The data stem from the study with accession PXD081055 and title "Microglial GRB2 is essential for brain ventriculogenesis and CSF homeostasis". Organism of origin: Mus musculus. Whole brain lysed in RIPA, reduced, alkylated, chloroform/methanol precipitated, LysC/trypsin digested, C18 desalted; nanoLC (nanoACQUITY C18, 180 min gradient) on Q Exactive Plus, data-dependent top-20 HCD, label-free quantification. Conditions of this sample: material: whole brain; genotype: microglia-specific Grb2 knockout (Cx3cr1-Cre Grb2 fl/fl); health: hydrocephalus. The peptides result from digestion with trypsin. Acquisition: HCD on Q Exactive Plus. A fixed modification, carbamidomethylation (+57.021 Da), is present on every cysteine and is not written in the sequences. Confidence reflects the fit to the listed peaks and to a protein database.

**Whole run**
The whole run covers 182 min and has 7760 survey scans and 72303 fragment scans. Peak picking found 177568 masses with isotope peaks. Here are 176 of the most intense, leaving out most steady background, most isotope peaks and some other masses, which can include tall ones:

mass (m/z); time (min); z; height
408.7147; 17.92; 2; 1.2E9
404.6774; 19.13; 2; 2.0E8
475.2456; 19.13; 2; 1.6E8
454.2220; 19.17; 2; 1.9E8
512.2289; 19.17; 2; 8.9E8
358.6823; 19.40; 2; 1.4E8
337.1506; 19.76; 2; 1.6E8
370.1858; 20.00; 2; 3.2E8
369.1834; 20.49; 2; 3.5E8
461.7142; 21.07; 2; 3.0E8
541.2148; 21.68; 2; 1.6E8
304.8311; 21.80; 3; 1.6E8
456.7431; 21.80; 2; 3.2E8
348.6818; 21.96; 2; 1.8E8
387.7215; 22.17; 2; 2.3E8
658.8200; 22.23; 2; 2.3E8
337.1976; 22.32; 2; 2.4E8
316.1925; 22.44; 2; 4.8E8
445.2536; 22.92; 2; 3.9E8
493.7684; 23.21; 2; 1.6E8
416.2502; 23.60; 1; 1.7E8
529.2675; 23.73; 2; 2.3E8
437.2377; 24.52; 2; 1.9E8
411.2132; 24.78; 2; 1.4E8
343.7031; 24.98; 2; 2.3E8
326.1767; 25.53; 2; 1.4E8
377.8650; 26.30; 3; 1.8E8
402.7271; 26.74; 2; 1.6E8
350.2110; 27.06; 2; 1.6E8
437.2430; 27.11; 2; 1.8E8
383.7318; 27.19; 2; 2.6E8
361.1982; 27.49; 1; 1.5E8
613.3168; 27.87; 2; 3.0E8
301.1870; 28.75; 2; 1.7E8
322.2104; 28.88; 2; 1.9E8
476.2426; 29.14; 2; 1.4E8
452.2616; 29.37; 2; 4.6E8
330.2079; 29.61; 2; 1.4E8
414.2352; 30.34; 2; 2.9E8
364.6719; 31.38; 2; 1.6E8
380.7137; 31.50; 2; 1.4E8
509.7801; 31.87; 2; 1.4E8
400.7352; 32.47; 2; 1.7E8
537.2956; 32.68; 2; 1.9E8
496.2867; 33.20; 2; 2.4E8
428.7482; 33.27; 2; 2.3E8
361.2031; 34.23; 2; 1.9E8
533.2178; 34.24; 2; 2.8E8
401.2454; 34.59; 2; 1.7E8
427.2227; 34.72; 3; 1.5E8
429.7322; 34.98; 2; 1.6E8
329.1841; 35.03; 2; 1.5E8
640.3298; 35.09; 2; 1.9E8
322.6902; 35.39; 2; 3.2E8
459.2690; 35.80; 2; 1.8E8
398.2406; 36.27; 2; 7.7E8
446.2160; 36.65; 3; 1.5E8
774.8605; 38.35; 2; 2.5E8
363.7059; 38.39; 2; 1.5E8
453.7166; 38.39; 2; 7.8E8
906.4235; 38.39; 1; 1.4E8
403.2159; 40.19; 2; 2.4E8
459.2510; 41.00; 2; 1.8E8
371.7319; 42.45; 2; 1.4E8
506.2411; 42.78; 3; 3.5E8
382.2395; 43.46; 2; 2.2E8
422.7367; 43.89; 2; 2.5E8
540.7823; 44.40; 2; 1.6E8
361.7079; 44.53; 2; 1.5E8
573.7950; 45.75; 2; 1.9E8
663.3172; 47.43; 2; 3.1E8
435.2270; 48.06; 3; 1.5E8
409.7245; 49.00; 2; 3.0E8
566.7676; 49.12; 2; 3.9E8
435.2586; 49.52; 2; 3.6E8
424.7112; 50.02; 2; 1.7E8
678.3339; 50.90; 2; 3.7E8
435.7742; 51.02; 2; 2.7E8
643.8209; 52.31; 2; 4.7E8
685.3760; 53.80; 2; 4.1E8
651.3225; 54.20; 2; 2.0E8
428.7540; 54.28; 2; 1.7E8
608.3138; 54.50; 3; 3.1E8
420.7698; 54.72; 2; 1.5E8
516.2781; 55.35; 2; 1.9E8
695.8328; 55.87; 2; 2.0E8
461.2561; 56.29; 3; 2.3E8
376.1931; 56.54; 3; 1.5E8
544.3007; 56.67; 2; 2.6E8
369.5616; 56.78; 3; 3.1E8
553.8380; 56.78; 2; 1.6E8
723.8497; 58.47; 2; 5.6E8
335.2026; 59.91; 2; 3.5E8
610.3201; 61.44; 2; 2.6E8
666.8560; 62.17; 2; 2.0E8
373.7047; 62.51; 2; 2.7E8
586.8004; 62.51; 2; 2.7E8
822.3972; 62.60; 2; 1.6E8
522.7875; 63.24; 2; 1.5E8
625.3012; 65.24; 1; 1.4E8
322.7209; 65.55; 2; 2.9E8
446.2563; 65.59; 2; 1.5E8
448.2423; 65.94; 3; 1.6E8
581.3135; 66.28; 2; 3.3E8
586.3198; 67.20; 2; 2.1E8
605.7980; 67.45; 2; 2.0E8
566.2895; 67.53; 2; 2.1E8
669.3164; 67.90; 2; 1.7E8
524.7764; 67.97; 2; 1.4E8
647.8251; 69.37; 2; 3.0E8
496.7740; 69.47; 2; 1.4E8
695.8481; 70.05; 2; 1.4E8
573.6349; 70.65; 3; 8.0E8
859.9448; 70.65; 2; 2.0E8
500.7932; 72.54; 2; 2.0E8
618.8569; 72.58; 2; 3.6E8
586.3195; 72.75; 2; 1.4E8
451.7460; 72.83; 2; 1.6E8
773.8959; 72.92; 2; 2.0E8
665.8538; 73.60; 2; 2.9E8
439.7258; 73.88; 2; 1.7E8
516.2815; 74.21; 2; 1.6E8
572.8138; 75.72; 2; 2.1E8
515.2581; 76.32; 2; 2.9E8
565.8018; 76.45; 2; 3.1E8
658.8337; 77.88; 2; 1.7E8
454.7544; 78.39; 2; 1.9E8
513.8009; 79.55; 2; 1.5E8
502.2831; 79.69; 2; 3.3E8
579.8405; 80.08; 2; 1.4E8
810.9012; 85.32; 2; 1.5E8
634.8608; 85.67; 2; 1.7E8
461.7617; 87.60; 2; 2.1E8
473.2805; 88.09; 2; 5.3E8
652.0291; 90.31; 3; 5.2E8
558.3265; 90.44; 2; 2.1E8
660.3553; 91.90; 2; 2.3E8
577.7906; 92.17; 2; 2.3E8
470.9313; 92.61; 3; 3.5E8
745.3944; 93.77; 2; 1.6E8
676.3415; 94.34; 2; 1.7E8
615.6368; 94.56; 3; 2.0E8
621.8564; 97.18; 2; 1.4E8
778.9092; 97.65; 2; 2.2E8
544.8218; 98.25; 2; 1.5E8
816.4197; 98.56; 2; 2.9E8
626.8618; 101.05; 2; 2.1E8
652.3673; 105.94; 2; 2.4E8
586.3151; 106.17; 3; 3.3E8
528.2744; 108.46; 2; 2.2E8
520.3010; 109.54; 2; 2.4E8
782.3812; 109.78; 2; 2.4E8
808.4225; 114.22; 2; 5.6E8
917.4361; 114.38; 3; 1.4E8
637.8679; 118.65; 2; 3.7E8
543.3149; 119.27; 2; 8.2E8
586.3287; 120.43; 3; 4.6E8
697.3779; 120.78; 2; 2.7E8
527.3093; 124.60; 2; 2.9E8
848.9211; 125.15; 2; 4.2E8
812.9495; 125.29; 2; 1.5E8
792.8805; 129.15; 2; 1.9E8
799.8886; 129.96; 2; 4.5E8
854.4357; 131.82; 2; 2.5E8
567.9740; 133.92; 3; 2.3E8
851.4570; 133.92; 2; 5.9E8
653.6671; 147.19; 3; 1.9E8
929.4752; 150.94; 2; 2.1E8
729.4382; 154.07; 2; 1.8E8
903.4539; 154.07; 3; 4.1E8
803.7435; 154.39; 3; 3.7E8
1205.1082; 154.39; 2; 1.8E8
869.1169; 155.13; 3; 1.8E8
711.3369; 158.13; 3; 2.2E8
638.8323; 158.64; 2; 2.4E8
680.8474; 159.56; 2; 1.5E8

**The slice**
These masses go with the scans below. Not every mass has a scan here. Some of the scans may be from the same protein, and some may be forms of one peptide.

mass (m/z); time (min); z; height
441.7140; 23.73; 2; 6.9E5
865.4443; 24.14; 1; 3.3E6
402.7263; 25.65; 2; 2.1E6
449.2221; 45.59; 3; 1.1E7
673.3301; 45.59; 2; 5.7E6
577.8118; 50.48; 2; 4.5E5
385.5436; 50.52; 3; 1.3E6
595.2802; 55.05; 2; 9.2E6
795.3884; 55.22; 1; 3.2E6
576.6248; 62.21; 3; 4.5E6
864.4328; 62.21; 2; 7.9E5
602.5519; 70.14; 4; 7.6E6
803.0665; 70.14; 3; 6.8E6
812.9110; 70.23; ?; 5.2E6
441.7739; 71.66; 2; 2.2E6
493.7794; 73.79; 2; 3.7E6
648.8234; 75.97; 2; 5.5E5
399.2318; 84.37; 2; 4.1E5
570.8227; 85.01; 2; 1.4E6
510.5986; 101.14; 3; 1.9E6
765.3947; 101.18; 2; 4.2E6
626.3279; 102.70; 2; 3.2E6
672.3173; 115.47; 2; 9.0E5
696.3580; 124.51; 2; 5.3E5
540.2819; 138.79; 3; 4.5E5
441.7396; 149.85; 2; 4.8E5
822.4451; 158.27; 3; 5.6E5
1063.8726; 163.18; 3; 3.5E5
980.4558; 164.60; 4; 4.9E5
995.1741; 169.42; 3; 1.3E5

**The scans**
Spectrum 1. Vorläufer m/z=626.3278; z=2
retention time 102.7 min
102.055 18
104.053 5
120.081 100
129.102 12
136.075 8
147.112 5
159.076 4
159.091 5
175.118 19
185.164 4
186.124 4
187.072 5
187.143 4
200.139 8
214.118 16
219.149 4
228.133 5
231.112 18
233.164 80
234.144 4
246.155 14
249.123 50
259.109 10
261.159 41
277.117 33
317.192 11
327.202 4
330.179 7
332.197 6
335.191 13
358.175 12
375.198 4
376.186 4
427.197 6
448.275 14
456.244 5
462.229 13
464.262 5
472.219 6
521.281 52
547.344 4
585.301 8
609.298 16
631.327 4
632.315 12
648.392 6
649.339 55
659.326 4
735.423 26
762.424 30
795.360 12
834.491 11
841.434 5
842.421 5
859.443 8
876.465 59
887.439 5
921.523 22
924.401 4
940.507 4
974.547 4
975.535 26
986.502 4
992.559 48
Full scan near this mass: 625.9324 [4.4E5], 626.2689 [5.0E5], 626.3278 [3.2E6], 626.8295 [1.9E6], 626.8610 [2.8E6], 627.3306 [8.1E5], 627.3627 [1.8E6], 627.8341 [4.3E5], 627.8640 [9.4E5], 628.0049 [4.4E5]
Putative peptide: EFVNLQGFAAR (99%)
Source protein: F-box/LRR-repeat protein 16 (Fbxl16, A2RT62)
Fragment ions:
ion	m/z
immonium F	120.08
y8	876.47
y6	649.34
y5	521.28
a2	249.12
b2	277.12
y7	762.42
y9	975.54
y1	175.12
a1	102.06
int(VN)	214.12
y2	246.16
b3-H2O	358.18
y6-NH3	632.32
y3	317.19
b2-H2O	259.11
y8-NH3	859.44
b5-H2O	585.30
int(NL-CO)	200.14
b4-H2O	472.22
y4	464.26
int(NL)	228.13
int(VNL)	327.20
b3	376.19
int(VN-CO)	186.12
Probably co-isolated: FLASVSTVLTSK/2 at m/z 626.86, with y1 147.11, y2 234.14, b2 261.16, b3 332.20, y3 335.19, y4 448.28, y5 547.34, y6 648.39, y7 735.42, y8 834.49, y9 921.52, y10 992.56

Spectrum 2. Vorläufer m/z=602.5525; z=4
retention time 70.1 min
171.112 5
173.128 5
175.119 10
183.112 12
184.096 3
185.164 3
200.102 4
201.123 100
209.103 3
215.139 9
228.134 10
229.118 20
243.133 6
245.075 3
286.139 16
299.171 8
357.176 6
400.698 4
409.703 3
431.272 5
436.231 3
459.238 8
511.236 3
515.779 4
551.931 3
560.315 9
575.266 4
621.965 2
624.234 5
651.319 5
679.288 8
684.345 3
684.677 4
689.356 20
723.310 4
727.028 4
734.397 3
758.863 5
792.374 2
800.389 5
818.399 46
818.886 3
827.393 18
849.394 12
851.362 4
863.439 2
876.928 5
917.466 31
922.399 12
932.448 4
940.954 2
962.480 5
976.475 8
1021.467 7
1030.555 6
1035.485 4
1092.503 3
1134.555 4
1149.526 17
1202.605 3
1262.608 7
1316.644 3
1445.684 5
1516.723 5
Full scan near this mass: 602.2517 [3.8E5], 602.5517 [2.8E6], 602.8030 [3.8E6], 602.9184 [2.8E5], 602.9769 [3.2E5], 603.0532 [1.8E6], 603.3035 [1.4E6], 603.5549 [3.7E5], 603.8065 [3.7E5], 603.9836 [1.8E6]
Putative peptide: DLGAVAQVHAENGDIVEEEQKR (99%)
Source protein: Dihydropyrimidinase-related protein 4 (Dpysl4, O35098)
Fragment ions:
ion	m/z
a2	201.12
y6	818.40
y7	917.47
y5	689.36
b2	229.12
y14++	827.39
b3	286.14
y1	175.12
int(QV)	228.13
y4	560.32
y17++	976.48
y7++	459.24
int(VAQ)	299.17
b13	1262.61
y8	1030.56
b4	357.18
y6-H2O	800.39
int(LG)	171.11
y3	431.27
y13++	758.86
y17+++	651.32
y15++	876.93
y12	1445.68
y13	1516.72
y16-NH3++	932.45
y20+++	727.03
y6-H2O++	400.70
y18+++ 13C	684.68
int(AQ)	200.10
y8++	515.78
int(HA)	209.10
y6++	409.70
y11	1316.64
y10	1202.61
y14-NH3++	818.89
y18+++	684.35
y14+++	551.93
int(AQVH)	436.23
y16++	940.95

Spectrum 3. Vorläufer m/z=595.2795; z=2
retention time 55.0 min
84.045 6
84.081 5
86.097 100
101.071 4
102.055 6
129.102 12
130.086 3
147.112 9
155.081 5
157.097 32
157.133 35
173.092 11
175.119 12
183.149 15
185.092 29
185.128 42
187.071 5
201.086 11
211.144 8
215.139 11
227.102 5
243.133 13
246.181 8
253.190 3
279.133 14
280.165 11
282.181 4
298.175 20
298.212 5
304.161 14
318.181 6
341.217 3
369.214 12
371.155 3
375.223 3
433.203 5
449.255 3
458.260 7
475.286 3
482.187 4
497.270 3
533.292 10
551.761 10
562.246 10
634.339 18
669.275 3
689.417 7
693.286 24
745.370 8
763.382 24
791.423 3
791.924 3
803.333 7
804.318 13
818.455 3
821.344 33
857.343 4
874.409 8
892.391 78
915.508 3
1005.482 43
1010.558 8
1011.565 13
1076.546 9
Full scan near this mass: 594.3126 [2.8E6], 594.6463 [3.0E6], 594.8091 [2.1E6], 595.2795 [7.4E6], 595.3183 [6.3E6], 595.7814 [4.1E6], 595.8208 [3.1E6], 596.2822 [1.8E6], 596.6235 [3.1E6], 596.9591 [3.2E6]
Putative peptide: SPLAQMEEER (99%)
Source protein: Septin-7 (Septin7, O55131)
Fragment ions:
ion	m/z
immonium L/I	86.10
y6	821.34
a2	157.10
b2	185.09
y5	693.29
b3	298.18
int(PL-CO)	183.15
y2	304.16
y6-NH3	804.32
y1	175.12
b4	369.21
b3-H2O	280.17
y4	562.25
y9++	551.76
int(PL)	211.14
y6-H2O	803.33
immonium E	102.06
immonium E-H2O	84.05
y3	433.20
int(PLA)	282.18
immonium Q	101.07
b5	497.27
a4	341.22
Probably co-isolated: LALEETGTEVK/2 at m/z 595.32, with y1 147.11, b2 185.13, y2 246.18, b3 298.21, y3 375.22, y5 533.29, y6 634.34, y7 763.38, y10 1076.55

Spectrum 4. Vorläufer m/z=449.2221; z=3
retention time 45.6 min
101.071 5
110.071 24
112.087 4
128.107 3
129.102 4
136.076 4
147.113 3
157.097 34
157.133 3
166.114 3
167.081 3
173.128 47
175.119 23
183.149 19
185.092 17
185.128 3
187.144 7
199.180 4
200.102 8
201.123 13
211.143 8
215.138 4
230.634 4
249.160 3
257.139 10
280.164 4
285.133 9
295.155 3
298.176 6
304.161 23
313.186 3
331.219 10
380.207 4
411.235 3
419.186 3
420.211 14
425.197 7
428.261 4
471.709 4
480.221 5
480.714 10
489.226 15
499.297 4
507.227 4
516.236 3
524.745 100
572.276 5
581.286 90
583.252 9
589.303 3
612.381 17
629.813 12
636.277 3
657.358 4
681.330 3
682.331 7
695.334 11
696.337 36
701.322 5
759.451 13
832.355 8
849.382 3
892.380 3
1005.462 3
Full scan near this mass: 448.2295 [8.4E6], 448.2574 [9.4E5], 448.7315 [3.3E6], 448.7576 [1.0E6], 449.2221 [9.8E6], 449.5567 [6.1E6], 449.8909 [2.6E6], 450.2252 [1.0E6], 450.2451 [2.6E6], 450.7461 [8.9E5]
Against scan 3, this peptide measures about 156.10 Da heavier. Recurring here: scan 3's b2, b3 and y1. Shifted by that mass, divided by the ion's charge: scan 3's y3 to 589.30 (y4 here), y5 to 849.38 (y6 here), y9++ to 629.81 (y10++ here).
Putative peptide: SPLAQMEEERR (99%)
Source protein: Septin-7 (Septin7, O55131)
Fragment ions:
ion	m/z
y8++	524.75
y9++	581.29
a2	157.10
y1	175.12
int(PL-CO)	183.15
b2	185.09
y7++	489.23
y10+++	420.21
y10++	629.81
y2	331.22
y7-NH3++	480.71
int(AQ)	200.10
y6-NH3	832.36
int(PL)	211.14
y6++	425.20
b3	298.18
y4-NH3	572.28
y7-H2O++	480.22
y5-NH3	701.32
immonium Q	101.07
b3-H2O	280.16
y3++	230.63
immonium R-NH3	112.09
int(LA-CO)	157.13
y2++	166.11
b2-H2O	167.08
y6	849.38
y4	589.30
int(LAQ)	313.19
int(LA)	185.13
y4++	295.16
y8-NH3++	516.24

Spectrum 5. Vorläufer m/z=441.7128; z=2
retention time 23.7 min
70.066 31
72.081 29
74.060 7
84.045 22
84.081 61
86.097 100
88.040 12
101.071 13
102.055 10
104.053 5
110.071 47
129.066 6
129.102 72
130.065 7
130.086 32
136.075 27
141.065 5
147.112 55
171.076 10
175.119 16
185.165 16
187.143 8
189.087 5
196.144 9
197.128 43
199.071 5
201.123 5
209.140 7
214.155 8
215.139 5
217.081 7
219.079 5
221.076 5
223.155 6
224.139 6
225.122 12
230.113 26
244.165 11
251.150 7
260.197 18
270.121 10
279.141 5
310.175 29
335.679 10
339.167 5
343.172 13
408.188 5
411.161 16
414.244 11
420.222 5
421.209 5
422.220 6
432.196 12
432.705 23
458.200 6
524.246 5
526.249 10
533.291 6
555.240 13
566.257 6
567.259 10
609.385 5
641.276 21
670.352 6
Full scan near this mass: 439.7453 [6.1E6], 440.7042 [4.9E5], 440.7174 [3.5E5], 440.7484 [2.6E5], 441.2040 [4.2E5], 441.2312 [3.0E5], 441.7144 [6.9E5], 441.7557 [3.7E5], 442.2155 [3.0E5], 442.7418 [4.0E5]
Putative peptide: QLDSEYK (98%)
Source protein: Transmembrane protein 19 (Tmem19, Q91W52)
Fragment ions:
ion	m/z
immonium L/I	86.10
y1-H2O	129.10
immonium K-NH3	84.08
y1	147.11
y1-NH3	130.09
y2	310.18
immonium Y	136.08
p-H2O++	432.71
immonium E-H2O	84.05
y5	641.28
a1	101.07
b5-H2O	555.24
b2-NH3	225.12
immonium D	88.04
y4	526.25
immonium E	102.06
a2	214.16
b2-H2O	224.14
b3-H2O	339.17
y3-H2O	421.21

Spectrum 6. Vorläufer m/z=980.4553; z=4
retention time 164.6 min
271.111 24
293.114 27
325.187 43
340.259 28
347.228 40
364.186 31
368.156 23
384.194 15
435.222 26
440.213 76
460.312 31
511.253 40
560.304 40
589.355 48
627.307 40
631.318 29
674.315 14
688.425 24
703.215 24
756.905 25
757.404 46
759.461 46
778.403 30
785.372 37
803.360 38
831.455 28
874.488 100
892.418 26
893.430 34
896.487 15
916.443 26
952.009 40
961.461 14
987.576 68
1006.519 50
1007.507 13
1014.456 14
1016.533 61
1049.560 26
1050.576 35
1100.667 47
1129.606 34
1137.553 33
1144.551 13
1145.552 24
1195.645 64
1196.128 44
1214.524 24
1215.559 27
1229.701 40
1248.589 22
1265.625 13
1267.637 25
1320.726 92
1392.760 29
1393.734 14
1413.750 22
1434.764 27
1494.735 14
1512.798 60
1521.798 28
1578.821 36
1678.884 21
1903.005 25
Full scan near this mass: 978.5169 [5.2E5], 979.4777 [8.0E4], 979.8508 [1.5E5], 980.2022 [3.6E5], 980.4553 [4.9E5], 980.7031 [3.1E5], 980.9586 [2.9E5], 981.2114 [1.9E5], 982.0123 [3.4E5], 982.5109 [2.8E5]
Putative peptide: LEQQQSAGGDAEGGGDDGDEVPQVDAYELLDAVEILSK isolated at M+1 (90%)
Source protein: Cytoskeleton-associated protein 5 (Ckap5, A2AGT5)
Fragment ions:
ion	m/z
y8	874.49
int(PQVD)	440.21
y9	987.58
y5	589.36
y10	1100.67
y7	759.46
int(VPQ)	325.19
int(PQVDA)	511.25
y17++	952.01
b5	627.31
y3	347.23
y11	1229.70
b7	785.37
y14	1578.82
y4	460.31
y12	1392.76
y17	1903.01
y6	688.43
b12	1214.52
b10	1014.46
int(PQVDAY)	674.32

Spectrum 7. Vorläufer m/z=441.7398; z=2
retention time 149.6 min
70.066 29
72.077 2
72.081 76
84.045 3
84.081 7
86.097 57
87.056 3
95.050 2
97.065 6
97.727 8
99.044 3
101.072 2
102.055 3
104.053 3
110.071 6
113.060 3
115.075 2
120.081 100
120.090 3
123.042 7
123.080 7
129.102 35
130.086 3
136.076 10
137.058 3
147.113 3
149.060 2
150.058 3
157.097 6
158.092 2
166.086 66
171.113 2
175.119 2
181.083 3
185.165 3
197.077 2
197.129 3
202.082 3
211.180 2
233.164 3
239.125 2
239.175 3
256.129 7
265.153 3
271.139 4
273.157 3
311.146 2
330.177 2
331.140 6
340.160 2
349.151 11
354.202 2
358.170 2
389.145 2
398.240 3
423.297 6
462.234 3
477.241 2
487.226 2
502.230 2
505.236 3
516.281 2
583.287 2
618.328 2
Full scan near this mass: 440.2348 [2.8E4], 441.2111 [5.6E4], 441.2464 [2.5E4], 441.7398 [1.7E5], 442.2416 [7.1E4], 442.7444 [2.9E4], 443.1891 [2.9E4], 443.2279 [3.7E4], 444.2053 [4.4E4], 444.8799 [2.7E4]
Putative peptide: GVNSFLVF (95%)
Source protein: Dihydropyrimidinase-related protein 4 (Dpysl4, O35098)
Fragment ions:
ion	m/z
immonium F	120.08
immonium V	72.08
y1	166.09
immonium L/I	86.10
a2	129.10
int(NSF)	349.15
b2	157.10
int(NSF-H2O)	331.14
b3	271.14
immonium N	87.06
int(NSFL)	462.23
y2	265.15
int(NS)	202.08
b5	505.24
b6	618.33
b4	358.17
a4	330.18
b5-H2O	487.23
b4-H2O	340.16
a5	477.24

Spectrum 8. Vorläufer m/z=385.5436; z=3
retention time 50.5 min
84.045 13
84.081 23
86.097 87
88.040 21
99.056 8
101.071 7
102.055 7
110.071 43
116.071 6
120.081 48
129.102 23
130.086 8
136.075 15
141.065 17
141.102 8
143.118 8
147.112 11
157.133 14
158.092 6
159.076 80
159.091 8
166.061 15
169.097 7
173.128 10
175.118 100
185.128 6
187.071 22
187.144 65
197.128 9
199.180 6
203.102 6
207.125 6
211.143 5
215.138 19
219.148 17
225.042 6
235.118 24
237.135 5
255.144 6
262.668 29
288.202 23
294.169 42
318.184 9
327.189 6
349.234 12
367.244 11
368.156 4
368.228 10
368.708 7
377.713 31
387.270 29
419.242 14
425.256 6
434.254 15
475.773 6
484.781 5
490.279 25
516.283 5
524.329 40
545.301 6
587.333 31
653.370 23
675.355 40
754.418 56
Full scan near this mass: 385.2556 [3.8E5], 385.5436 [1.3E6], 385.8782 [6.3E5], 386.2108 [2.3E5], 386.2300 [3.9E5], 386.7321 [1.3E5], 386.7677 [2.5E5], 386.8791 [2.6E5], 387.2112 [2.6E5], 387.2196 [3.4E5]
Putative peptide: DATLTEHVIR (99%)
Source protein: Serine/threonine-protein phosphatase 2A 56 kDa regulatory subunit beta isoform (Ppp2r5b, Q6PD28)
Fragment ions:
ion	m/z
y1	175.12
immonium L/I	86.10
a2	159.08
int(TL-CO)	187.14
y6	754.42
immonium H	110.07
y4	524.33
y6++	377.71
y3	387.27
y4++	262.67
y2	288.20
y5	653.37
b2	187.07
a1	88.04
int(TL)	215.14
y7++	434.25
immonium E-H2O	84.05
int(TL-H2O)	197.13
y5-H2O++	318.18
immonium E	102.06
y6-H2O++	368.71
y1-NH3	158.09
y5++	327.19
y8-H2O++	475.77
y8++	484.78
int(HV)	237.14
int(TEH)	368.16

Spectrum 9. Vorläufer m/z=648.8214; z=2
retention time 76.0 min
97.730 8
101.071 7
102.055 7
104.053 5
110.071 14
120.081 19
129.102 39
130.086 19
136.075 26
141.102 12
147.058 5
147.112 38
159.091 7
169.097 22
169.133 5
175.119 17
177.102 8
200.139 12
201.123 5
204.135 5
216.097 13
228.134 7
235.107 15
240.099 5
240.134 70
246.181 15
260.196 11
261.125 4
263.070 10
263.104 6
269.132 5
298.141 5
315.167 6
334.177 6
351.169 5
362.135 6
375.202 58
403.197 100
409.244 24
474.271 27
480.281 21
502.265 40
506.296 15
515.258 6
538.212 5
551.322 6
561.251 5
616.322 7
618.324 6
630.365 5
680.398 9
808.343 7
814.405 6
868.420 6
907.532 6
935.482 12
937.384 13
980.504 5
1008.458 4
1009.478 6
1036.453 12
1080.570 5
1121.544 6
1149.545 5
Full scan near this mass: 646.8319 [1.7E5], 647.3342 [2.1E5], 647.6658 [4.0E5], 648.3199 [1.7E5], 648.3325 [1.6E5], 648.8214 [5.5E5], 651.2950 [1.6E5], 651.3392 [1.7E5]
Putative peptide: APWQDLAPQDR (70%)
Source protein: Uncharacterized protein C15orf61 homolog (Q0VG49), if the peptide is right
Fragment ions:
ion	m/z
b2	169.10
y1	175.12
a2	141.10
immonium Q	101.07
immonium W	159.09
y7	814.41
y4	515.26

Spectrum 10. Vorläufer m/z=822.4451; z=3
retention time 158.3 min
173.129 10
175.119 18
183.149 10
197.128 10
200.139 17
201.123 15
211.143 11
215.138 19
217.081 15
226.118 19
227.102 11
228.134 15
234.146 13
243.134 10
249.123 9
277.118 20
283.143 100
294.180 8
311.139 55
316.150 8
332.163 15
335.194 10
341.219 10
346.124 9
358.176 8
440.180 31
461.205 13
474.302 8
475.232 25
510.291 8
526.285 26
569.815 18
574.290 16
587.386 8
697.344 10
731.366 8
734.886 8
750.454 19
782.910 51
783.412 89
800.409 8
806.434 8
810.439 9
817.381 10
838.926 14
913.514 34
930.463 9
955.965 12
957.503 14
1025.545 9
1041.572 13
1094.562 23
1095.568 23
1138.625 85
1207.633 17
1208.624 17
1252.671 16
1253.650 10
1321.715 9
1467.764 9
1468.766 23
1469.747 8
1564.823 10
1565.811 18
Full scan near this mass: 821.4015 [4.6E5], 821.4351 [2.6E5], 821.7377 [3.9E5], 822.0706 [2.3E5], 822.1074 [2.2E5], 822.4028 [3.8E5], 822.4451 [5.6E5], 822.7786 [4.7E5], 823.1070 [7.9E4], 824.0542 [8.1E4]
Putative peptide: IAM[Oxidation]LEPLTVDLNPQYYLLVSR isolated at M+1 (98%)
Source protein: KIF-binding protein (Kifbp, Q6ZPU9)
Fragment ions:
ion	m/z
y9	1138.63
y7	913.51
int(PLTVD)	526.29
y6	750.45
y1	175.12
y9++	569.82
y10	1252.67
b5	574.29
b3	332.16
int(AM[Oxidation]LE)	461.21
y8	1041.57
y5	587.39
y4	474.30
b5-CH4SO	510.29
int(TVD)	316.15

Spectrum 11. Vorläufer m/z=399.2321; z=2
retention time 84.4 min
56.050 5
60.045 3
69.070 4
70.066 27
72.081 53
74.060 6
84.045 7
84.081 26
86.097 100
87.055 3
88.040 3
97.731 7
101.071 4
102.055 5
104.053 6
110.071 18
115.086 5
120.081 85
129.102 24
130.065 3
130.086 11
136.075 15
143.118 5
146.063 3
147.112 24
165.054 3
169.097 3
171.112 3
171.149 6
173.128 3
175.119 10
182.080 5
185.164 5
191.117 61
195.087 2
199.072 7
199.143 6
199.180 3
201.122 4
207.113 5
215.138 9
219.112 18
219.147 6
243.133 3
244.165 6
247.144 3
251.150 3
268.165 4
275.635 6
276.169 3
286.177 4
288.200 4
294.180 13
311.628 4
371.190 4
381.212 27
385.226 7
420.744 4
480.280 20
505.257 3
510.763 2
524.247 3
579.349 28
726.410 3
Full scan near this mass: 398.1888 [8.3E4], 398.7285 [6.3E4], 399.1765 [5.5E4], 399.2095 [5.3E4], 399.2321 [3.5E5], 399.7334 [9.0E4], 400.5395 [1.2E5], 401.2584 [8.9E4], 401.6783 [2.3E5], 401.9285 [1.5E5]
Putative peptide: AFVVSFK (99%)
Source protein: Phosphopantothenate--cysteine ligase (Ppcs, Q8VDG5)
Fragment ions:
ion	m/z
immonium F	120.08
a2	191.12
immonium V	72.08
y5	579.35
y3	381.21
immonium K-NH3	84.08
y1	147.11
y1-H2O	129.10
y4	480.28
b2	219.11
y2	294.18
y1-NH3	130.09
int(FV-CO)	219.15
int(VV)	199.14
int(VV-CO)	171.15
int(VVS-H2O)	268.17
int(VVS)	286.18
int(FV)	247.14
y2-H2O	276.17
immonium S	60.05
y6	726.41

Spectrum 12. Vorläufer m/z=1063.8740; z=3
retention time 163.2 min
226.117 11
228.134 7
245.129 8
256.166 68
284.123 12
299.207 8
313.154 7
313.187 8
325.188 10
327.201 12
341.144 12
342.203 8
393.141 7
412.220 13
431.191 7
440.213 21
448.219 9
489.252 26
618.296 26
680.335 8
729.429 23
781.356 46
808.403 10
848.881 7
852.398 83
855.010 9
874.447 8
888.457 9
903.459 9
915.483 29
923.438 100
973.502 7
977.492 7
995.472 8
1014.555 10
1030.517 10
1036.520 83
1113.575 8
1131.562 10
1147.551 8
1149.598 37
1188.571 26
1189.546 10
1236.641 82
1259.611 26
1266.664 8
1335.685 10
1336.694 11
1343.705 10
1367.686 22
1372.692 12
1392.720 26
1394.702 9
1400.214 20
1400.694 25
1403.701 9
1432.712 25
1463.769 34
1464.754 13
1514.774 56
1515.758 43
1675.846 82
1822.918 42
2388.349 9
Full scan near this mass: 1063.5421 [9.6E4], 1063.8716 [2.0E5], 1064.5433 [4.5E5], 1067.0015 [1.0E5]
Putative peptide: AALAGGTTM[Oxidation]ILDHVFPDAGVSLLAAYEQWR (99%)
Source protein: Dihydropyrimidinase-related protein 4 (Dpysl4, O35098)
Fragment ions:
ion	m/z
y7	923.44
y6	852.40
y8	1036.52
y15	1675.85
y10	1236.64
b3	256.17
b15	1514.77
y5	781.36
y28-NH3++	1515.76
y16	1822.92
y9	1149.60
y13	1463.77
y12	1392.72
y4	618.30
y3	489.25
b14	1367.69
int(PDAGV)	440.21
int(PDAG)	341.14
b4	327.20
int(PDA)	284.12
y11 13C	1336.69
b12	1131.56
y11	1335.69
b10	903.46
y25-H2O++	1394.70
y25++	1403.70
b12-H2O	1113.58
y3++	245.13
int(ILD)	342.20
a4	299.21
int(ALAG)	313.19
b20++	977.49
int(FPDA)	431.19
int(AGV)	228.13

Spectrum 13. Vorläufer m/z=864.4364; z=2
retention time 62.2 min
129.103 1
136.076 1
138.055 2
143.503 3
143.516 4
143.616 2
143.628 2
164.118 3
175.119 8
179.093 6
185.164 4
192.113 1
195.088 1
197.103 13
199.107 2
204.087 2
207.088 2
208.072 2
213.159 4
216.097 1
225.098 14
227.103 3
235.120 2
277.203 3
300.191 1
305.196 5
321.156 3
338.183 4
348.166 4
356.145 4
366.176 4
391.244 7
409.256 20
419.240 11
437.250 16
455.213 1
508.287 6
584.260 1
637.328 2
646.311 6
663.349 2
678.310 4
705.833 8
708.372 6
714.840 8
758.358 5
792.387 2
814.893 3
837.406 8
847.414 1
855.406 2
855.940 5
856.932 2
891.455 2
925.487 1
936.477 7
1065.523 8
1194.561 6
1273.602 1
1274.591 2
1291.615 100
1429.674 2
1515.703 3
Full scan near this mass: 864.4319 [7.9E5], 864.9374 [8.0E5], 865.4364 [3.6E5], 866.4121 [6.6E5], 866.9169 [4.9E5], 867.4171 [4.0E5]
Putative peptide: VLSHPEEVEAEAVYR (99%)
Source protein: Dihydropyrimidinase-related protein 4 (Dpysl4, O35098)
Fragment ions:
ion	m/z
b12	1291.62
a4	409.26
b4	437.25
int(SH)	225.10
int(SH-CO)	197.10
b4-H2O	419.24
y9	1065.52
y12-H2O++	705.83
y1	175.12
y7	837.41
y12++	714.84
y8	936.48
y10	1194.56
y4	508.29
y6	708.37
b12++	646.31
y13++	758.36
y2	338.18
a2	185.16
int(PEE)	356.15
b2	213.16
y13	1515.70
y2-NH3	321.16
int(PE)	227.10
y14++	814.89
int(HP)	235.12
int(SH-H2O)	207.09
b8	891.46
y11-NH3	1274.59
y5	637.33
b7	792.39
b6	663.35
int(PE-CO)	199.11
int(PEEV)	455.21
b3	300.19
immonium Y	136.08
b12-H2O	1273.60

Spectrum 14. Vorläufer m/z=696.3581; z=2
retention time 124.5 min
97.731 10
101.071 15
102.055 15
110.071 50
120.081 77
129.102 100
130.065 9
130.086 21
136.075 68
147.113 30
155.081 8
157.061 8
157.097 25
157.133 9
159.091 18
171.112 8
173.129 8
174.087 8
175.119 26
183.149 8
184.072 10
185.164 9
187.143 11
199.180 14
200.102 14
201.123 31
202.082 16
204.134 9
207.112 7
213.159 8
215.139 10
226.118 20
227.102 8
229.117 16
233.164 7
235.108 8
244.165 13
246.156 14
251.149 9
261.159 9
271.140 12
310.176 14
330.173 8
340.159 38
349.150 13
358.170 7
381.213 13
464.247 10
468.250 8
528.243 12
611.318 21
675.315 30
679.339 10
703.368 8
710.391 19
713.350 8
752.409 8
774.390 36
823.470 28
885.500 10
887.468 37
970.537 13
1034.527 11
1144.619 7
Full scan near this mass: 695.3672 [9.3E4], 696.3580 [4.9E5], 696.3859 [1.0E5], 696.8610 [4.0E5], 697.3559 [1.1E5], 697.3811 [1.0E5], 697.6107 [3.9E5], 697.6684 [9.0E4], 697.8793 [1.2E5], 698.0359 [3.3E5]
Against scan 7, this peptide measures about 509.24 Da heavier. Shared peaks include that scan's b2, b3 and b4. Shifted by that mass: that scan's y1 to 675.32 (y5 here), y2 to 774.39 (y6 here).
Putative peptide: GVNSFLVFM[Oxidation]AYK (99%)
Source protein: Dihydropyrimidinase-related protein 4 (Dpysl4, O35098)
Fragment ions:
ion	m/z
a2	129.10
immonium F	120.08
immonium Y	136.08
b4-H2O	340.16
y7	887.47
y6	774.39
y1	147.11
y5	675.32
y7-CH4SO	823.47
b2	157.10
y1-NH3	130.09
y5-CH4SO	611.32
y6-CH4SO	710.39
int(NS)	202.08
y2	310.18
y8-CH4SO	970.54
int(NSF)	349.15
y3	381.21
y4	528.24
b3	271.14
y8	1034.53
y4-CH4SO	464.25
int(NS-H2O)	184.07
int(FL)	261.16
int(LV-CO)	185.16
int(NS-CO)	174.09
int(SF)	235.11
int(LV)	213.16
int(SF-CO)	207.11
int(FL-CO)	233.16
b4	358.17

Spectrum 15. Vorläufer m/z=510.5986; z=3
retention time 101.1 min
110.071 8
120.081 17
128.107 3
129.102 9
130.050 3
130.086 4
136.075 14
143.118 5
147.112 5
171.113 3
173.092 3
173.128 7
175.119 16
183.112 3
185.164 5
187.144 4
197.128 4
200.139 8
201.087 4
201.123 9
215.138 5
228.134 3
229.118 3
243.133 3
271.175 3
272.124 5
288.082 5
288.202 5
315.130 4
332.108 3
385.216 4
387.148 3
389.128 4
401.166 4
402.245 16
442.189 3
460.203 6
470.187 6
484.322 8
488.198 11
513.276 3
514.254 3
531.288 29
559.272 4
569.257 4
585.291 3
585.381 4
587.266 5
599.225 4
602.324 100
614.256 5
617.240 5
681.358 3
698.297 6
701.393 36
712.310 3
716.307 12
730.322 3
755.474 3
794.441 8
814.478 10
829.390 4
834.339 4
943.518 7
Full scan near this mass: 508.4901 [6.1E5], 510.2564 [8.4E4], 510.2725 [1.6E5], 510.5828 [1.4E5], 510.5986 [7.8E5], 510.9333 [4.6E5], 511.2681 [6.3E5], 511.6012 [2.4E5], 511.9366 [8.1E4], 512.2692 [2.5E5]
Putative peptide: VTDDGVELVAENLR (99%)
Source protein: F-box/LRR-repeat protein 16 (Fbxl16, A2RT62)
Fragment ions:
ion	m/z
y5	602.32
y6	701.39
y4	531.29
y1	175.12
y3	402.25
b7	716.31
b5	488.20
y7	814.48
b2	201.12
int(NL-CO)	200.14
y8	943.52
a2	173.13
b7-H2O	698.30
a5	460.20
b5-H2O	470.19
int(DGV)	272.12
b6	587.27
int(DDG)	288.08
y2	288.20
int(EL-CO)	215.14
int(VA-CO)	143.12
b8	829.39
int(TDDG)	389.13
int(AE)	201.09
y3-NH3	385.22
b6-H2O	569.26
a6	559.27
int(DGVE)	401.17
int(AEN)	315.13
int(EL)	243.13
int(AE-CO)	173.09
int(VA)	171.11
int(NL)	228.13
int(DDGV)	387.15
b2-H2O	183.11
y2-NH3	271.18
int(VE)	229.12
int(TDD)	332.11
y4-H2O	513.28

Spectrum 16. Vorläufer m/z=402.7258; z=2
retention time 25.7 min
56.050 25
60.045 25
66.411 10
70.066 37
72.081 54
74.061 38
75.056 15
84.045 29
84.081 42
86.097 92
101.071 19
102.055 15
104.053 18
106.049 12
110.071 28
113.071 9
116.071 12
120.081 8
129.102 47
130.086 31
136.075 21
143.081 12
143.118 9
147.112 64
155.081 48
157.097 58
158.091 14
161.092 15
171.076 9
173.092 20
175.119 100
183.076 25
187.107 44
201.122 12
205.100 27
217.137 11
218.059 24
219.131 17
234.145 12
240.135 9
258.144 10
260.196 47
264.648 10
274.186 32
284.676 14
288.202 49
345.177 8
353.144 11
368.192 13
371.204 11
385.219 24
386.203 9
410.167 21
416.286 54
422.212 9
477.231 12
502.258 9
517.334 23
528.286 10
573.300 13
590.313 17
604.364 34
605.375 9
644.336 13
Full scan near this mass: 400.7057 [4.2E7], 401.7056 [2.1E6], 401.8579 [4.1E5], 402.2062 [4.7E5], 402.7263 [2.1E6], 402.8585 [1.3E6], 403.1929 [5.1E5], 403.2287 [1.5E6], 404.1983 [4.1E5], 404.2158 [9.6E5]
Putative peptide: EASTGVLK (99%)
Source protein: Cytoskeleton-associated protein 5 (Ckap5, A2AGT5)
Fragment ions:
ion	m/z
immonium L/I	86.10
y1	147.11
immonium V	72.08
y4	416.29
y2	260.20
y1-H2O	129.10
immonium K-NH3	84.08
immonium T	74.06
y6	604.36
y1-NH3	130.09
immonium E-H2O	84.05
b2-H2O	183.08
immonium S	60.05
y5	517.33
a2	173.09
a1	102.06
int(TGV)	258.14
int(TGV-H2O)	240.14
int(STGV)	345.18

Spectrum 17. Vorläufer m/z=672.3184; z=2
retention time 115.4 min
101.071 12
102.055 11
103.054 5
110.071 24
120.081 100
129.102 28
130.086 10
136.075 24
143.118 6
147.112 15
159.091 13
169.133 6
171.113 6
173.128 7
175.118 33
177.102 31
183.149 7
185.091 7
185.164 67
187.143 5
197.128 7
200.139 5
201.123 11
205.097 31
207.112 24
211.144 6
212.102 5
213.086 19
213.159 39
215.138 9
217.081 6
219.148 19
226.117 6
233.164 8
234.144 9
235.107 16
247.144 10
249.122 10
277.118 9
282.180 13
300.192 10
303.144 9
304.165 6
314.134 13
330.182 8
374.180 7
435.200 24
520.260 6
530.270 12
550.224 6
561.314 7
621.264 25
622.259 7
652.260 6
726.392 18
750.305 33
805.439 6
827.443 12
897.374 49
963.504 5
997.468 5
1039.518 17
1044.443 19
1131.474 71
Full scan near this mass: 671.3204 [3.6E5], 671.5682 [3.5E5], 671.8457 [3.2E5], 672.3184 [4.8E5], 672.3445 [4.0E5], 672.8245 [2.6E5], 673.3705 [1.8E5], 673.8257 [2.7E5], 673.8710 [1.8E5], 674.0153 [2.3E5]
Putative peptide: VLSFFEADMER (99%)
Source protein: KIF-binding protein (Kifbp, Q6ZPU9)
Fragment ions:
ion	m/z
immonium F	120.08
y9	1131.47
a2	185.16
y7	897.37
b2	213.16
y1	175.12
y6	750.31
y5	621.26
y3	435.20
int(SF-CO)	207.11
y8	1044.44
int(SF)	235.11
b3-H2O	282.18
int(LS)	201.12
immonium E	102.06
b3	300.19
int(FE-CO)	249.12
int(FE)	277.12
int(LS-CO)	173.13
y4	550.22
y2	304.17

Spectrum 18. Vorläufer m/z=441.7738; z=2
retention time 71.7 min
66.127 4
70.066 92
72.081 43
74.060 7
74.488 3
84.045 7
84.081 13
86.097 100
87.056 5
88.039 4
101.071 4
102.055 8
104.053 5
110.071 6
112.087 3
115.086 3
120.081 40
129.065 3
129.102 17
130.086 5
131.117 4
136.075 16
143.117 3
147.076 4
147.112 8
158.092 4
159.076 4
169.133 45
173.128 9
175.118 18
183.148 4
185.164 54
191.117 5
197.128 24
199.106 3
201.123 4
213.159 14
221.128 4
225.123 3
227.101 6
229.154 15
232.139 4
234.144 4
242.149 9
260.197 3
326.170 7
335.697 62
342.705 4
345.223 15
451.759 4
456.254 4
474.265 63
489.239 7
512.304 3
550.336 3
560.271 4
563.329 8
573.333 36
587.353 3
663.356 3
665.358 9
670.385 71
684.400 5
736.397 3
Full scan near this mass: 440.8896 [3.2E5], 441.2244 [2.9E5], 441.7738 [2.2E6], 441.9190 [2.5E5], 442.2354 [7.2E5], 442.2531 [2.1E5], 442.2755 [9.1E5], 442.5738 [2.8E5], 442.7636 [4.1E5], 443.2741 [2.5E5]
Putative peptide: VLPVELGR (99%)
Source protein: Acyl-CoA (8-3)-desaturase (Fads1, Q920L1)
Fragment ions:
ion	m/z
immonium L/I	86.10
immonium P	70.07
y6	670.39
y4	474.27
y6++	335.70
a2	185.16
int(PV-CO)	169.13
immonium V	72.08
y5	573.33
int(PV)	197.13
y1	175.12
y3	345.22
b2	213.16
immonium E	102.06
int(PVE)	326.17
immonium E-H2O	84.05
y1-NH3	158.09
y4-H2O	456.25
y2	232.14
immonium R-NH3	112.09

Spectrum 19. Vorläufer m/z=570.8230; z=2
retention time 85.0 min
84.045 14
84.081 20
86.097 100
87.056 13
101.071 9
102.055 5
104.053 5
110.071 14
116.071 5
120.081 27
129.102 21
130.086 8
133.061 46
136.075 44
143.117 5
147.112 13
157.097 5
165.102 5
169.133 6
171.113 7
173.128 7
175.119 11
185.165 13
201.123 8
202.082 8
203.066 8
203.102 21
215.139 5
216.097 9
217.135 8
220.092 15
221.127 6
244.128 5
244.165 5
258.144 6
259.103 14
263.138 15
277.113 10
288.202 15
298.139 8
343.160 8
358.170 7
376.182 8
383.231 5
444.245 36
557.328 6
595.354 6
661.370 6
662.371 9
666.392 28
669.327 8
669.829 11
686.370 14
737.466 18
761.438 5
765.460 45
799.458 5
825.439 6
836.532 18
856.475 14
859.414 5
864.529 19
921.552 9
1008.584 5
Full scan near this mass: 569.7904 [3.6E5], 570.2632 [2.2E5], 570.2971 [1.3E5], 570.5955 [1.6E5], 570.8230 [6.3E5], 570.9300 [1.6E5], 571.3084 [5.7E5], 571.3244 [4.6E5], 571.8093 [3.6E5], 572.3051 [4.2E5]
Putative peptide: DRLPLAVVGSN (99%)
Source protein: Septin-7 (Septin7, O55131)
Fragment ions:
ion	m/z
immonium L/I	86.10
y1	133.06
b7	765.46
b6	666.39
b8	864.53
a7	737.47
a8	836.53
y2	220.09
y3-H2O	259.10
immonium N	87.06
y3	277.11
b9	921.55
y2-NH3	203.07
y2-H2O	202.08
y4	376.18
y4-H2O	358.17
b5	595.35
int(VGS)	244.13
b7++	383.23
b10	1008.58

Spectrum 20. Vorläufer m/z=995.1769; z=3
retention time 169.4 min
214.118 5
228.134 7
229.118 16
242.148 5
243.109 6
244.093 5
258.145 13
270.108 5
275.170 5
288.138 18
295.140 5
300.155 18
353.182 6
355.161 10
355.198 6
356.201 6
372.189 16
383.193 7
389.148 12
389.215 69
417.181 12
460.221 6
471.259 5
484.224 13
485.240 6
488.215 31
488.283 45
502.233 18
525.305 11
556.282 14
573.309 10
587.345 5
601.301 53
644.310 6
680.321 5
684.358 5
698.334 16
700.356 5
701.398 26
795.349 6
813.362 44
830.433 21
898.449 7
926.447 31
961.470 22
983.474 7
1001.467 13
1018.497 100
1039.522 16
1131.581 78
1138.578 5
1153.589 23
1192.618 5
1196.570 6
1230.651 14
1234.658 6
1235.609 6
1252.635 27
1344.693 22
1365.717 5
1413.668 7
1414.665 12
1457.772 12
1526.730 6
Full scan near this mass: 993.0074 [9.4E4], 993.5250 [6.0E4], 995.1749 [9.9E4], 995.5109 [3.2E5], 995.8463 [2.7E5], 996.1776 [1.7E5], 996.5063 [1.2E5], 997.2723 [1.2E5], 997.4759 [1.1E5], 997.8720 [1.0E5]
Putative peptide: GMVEALPDGLSVEDILNVLGMENVVNQK (99%)
Source protein: Secretogranin-2 (Scg2, Q03517)
Fragment ions:
ion	m/z
y9	1018.50
y10	1131.58
y3	389.22
b6	601.30
y4	488.28
b5	488.22
y6	701.40
y8	961.47
y12	1344.69
y7	830.43
int(VEA)	300.16
b3	288.14
int(VE)	229.12
y3-NH3	372.19
y11	1230.65
y9-NH3	1001.47
y2-NH3	258.15
y13	1457.77
b4	417.18
a6	573.31
b14	1413.67
int(LPDG)	383.19
b10	983.47
int(LN)	228.13
a5	460.22
int(NQ)	243.11
b15	1526.73
y2	275.17
int(PDG)	270.11
int(EN)	244.09
int(NV)	214.12
y4-NH3	471.26
y6-NH3	684.36
y5	587.35

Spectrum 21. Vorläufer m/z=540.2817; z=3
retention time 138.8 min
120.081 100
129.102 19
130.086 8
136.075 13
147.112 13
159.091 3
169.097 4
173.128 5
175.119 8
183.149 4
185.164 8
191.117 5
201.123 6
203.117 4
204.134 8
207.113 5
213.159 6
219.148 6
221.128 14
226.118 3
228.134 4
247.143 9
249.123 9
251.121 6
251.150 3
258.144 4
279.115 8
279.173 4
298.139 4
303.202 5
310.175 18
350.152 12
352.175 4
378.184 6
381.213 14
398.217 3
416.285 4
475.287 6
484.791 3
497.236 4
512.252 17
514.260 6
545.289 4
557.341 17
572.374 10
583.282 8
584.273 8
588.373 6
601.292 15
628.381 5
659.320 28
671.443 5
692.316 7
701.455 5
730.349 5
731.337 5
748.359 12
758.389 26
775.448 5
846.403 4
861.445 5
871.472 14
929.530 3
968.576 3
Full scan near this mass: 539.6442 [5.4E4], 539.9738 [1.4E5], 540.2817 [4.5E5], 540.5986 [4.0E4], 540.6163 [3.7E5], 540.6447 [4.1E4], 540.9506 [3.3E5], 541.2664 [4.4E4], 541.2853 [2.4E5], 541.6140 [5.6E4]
Against scan 14, this peptide measures about 227.12 Da heavier. Shared peaks include that scan's y1, y2 and y3.
Putative peptide: DKGVNSFLVFMAYK (99%)
Source protein: Dihydropyrimidinase-related protein 4 (Dpysl4, O35098)
Fragment ions:
ion	m/z
immonium F	120.08
y5	659.32
y6	758.39
y1-H2O	129.10
y2	310.18
y4	512.25
b6	601.29
y7	871.47
y3	381.21
y1	147.11
immonium Y	136.08
int(FMA)	350.15
b7	748.36
int(VF)	247.14
b5-NH3++	249.12
b6-H2O	583.28
int(LV-CO)	185.16
y1-NH3	130.09
int(FM)	279.12
int(VFM)	378.18
b5	514.26
int(FM-CO)	251.12
int(LV)	213.16
int(VF-CO)	219.15
b7-NH3	731.34
b7-H2O	730.35
b8	861.45
b5-NH3	497.24
b10-H2O++	545.29
b2-H2O	226.12
Probably co-isolated: LHFFM[Oxidation]PGFAPLTAR/3 at m/z 540.95, with y1 175.12, b2 251.15, b3 398.22, y5 557.34, b5 692.32, y7 775.45

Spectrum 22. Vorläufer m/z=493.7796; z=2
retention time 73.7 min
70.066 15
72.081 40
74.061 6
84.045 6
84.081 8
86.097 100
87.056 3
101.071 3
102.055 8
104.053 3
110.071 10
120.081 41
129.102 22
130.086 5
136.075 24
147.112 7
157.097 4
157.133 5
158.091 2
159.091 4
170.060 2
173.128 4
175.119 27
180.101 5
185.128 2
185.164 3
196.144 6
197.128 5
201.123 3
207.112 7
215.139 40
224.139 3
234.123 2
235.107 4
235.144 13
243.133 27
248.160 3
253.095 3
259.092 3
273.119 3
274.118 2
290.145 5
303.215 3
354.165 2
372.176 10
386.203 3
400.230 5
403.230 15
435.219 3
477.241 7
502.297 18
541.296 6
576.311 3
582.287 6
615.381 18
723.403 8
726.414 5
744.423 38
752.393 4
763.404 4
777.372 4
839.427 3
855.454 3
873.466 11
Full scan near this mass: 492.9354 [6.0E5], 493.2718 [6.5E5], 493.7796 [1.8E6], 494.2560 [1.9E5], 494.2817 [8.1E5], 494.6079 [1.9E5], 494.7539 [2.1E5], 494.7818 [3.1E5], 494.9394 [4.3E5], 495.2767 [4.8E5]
Putative peptide: LEELVLDR (99%)
Source protein: F-box/LRR-repeat protein 16 (Fbxl16, A2RT62)
Fragment ions:
ion	m/z
immonium L/I	86.10
a2	215.14
immonium V	72.08
y6	744.42
y1	175.12
b2	243.13
y4	502.30
y5	615.38
y3	403.23
y7	873.47
b3	372.18
immonium E	102.06
immonium E-H2O	84.05
y2	290.15
y6-H2O	726.41
int(EE)	259.09
y2-NH3	273.12
y3-NH3	386.20
y7-H2O	855.45
b3-H2O	354.17
y1-NH3	158.09

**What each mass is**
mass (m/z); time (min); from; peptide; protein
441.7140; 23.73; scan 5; QLDSEYK; Tmem19
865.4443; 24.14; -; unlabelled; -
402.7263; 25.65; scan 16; EASTGVLK; Ckap5
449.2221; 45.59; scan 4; SPLAQMEEERR; Septin7
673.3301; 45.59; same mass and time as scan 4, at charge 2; SPLAQMEEERR; Septin7
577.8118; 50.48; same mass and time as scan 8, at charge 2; DATLTEHVIR; Ppp2r5b
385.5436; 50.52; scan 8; DATLTEHVIR; Ppp2r5b
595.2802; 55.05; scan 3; SPLAQMEEER; Septin7
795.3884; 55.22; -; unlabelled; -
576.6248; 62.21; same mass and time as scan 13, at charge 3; VLSHPEEVEAEAVYR; Dpysl4
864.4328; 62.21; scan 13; VLSHPEEVEAEAVYR; Dpysl4
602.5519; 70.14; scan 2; DLGAVAQVHAENGDIVEEEQKR; Dpysl4
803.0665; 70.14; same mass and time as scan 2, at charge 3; DLGAVAQVHAENGDIVEEEQKR; Dpysl4
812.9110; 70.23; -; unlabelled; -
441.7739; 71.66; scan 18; VLPVELGR; Fads1
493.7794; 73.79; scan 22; LEELVLDR; Fbxl16
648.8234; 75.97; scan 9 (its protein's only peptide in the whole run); APWQDLAPQDR (uncertain); Uncharacterized protein C15orf61 homolog (Q0VG49), if the peptide is right (rests on one peptide)
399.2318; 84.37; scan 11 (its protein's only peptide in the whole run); AFVVSFK; Ppcs (rests on one peptide)
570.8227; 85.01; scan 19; DRLPLAVVGSN; Septin7
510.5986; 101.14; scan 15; VTDDGVELVAENLR; Fbxl16
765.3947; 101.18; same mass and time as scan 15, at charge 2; VTDDGVELVAENLR; Fbxl16
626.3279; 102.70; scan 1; EFVNLQGFAAR; Fbxl16
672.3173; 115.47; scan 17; VLSFFEADMER; Kifbp
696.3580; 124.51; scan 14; GVNSFLVFM[Oxidation]AYK; Dpysl4
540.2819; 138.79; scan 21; DKGVNSFLVFMAYK; Dpysl4
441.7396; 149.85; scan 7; GVNSFLVF; Dpysl4
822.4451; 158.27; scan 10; IAM[Oxidation]LEPLTVDLNPQYYLLVSR isolated at M+1; Kifbp
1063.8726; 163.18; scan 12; AALAGGTTM[Oxidation]ILDHVFPDAGVSLLAAYEQWR; Dpysl4
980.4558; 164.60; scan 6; LEQQQSAGGDAEGGGDDGDEVPQVDAYELLDAVEILSK isolated at M+1; Ckap5
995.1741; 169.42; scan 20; GMVEALPDGLSVEDILNVLGMENVVNQK; Scg2

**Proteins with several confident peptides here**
- Scans 1, 15 and 22: 3 peptides of F-box/LRR-repeat protein 16 (Fbxl16, A2RT62). These scans cover residues 156-166, 333-346 and 374-381 of its 479 residues.
- Scans 2, 7, 12, 13, 14 and 21: 6 peptides of Dihydropyrimidinase-related protein 4 (Dpysl4, O35098). These scans cover residues 95-124, 158-171, 190-211 and 224-238 of its 572 residues.
- Scans 3, 4 and 19: 3 peptides of Septin-7 (Septin7, O55131). These scans cover residues 241-251 and 333-343 of its 436 residues.
- Scans 6 and 16: 2 peptides of Cytoskeleton-associated protein 5 (Ckap5, A2AGT5). These scans cover residues 242-279 and 1633-1640 of its 2032 residues.
- Scans 10 and 17: 2 peptides of KIF-binding protein (Kifbp, Q6ZPU9). These scans cover residues 428-438 and 447-467 of its 617 residues.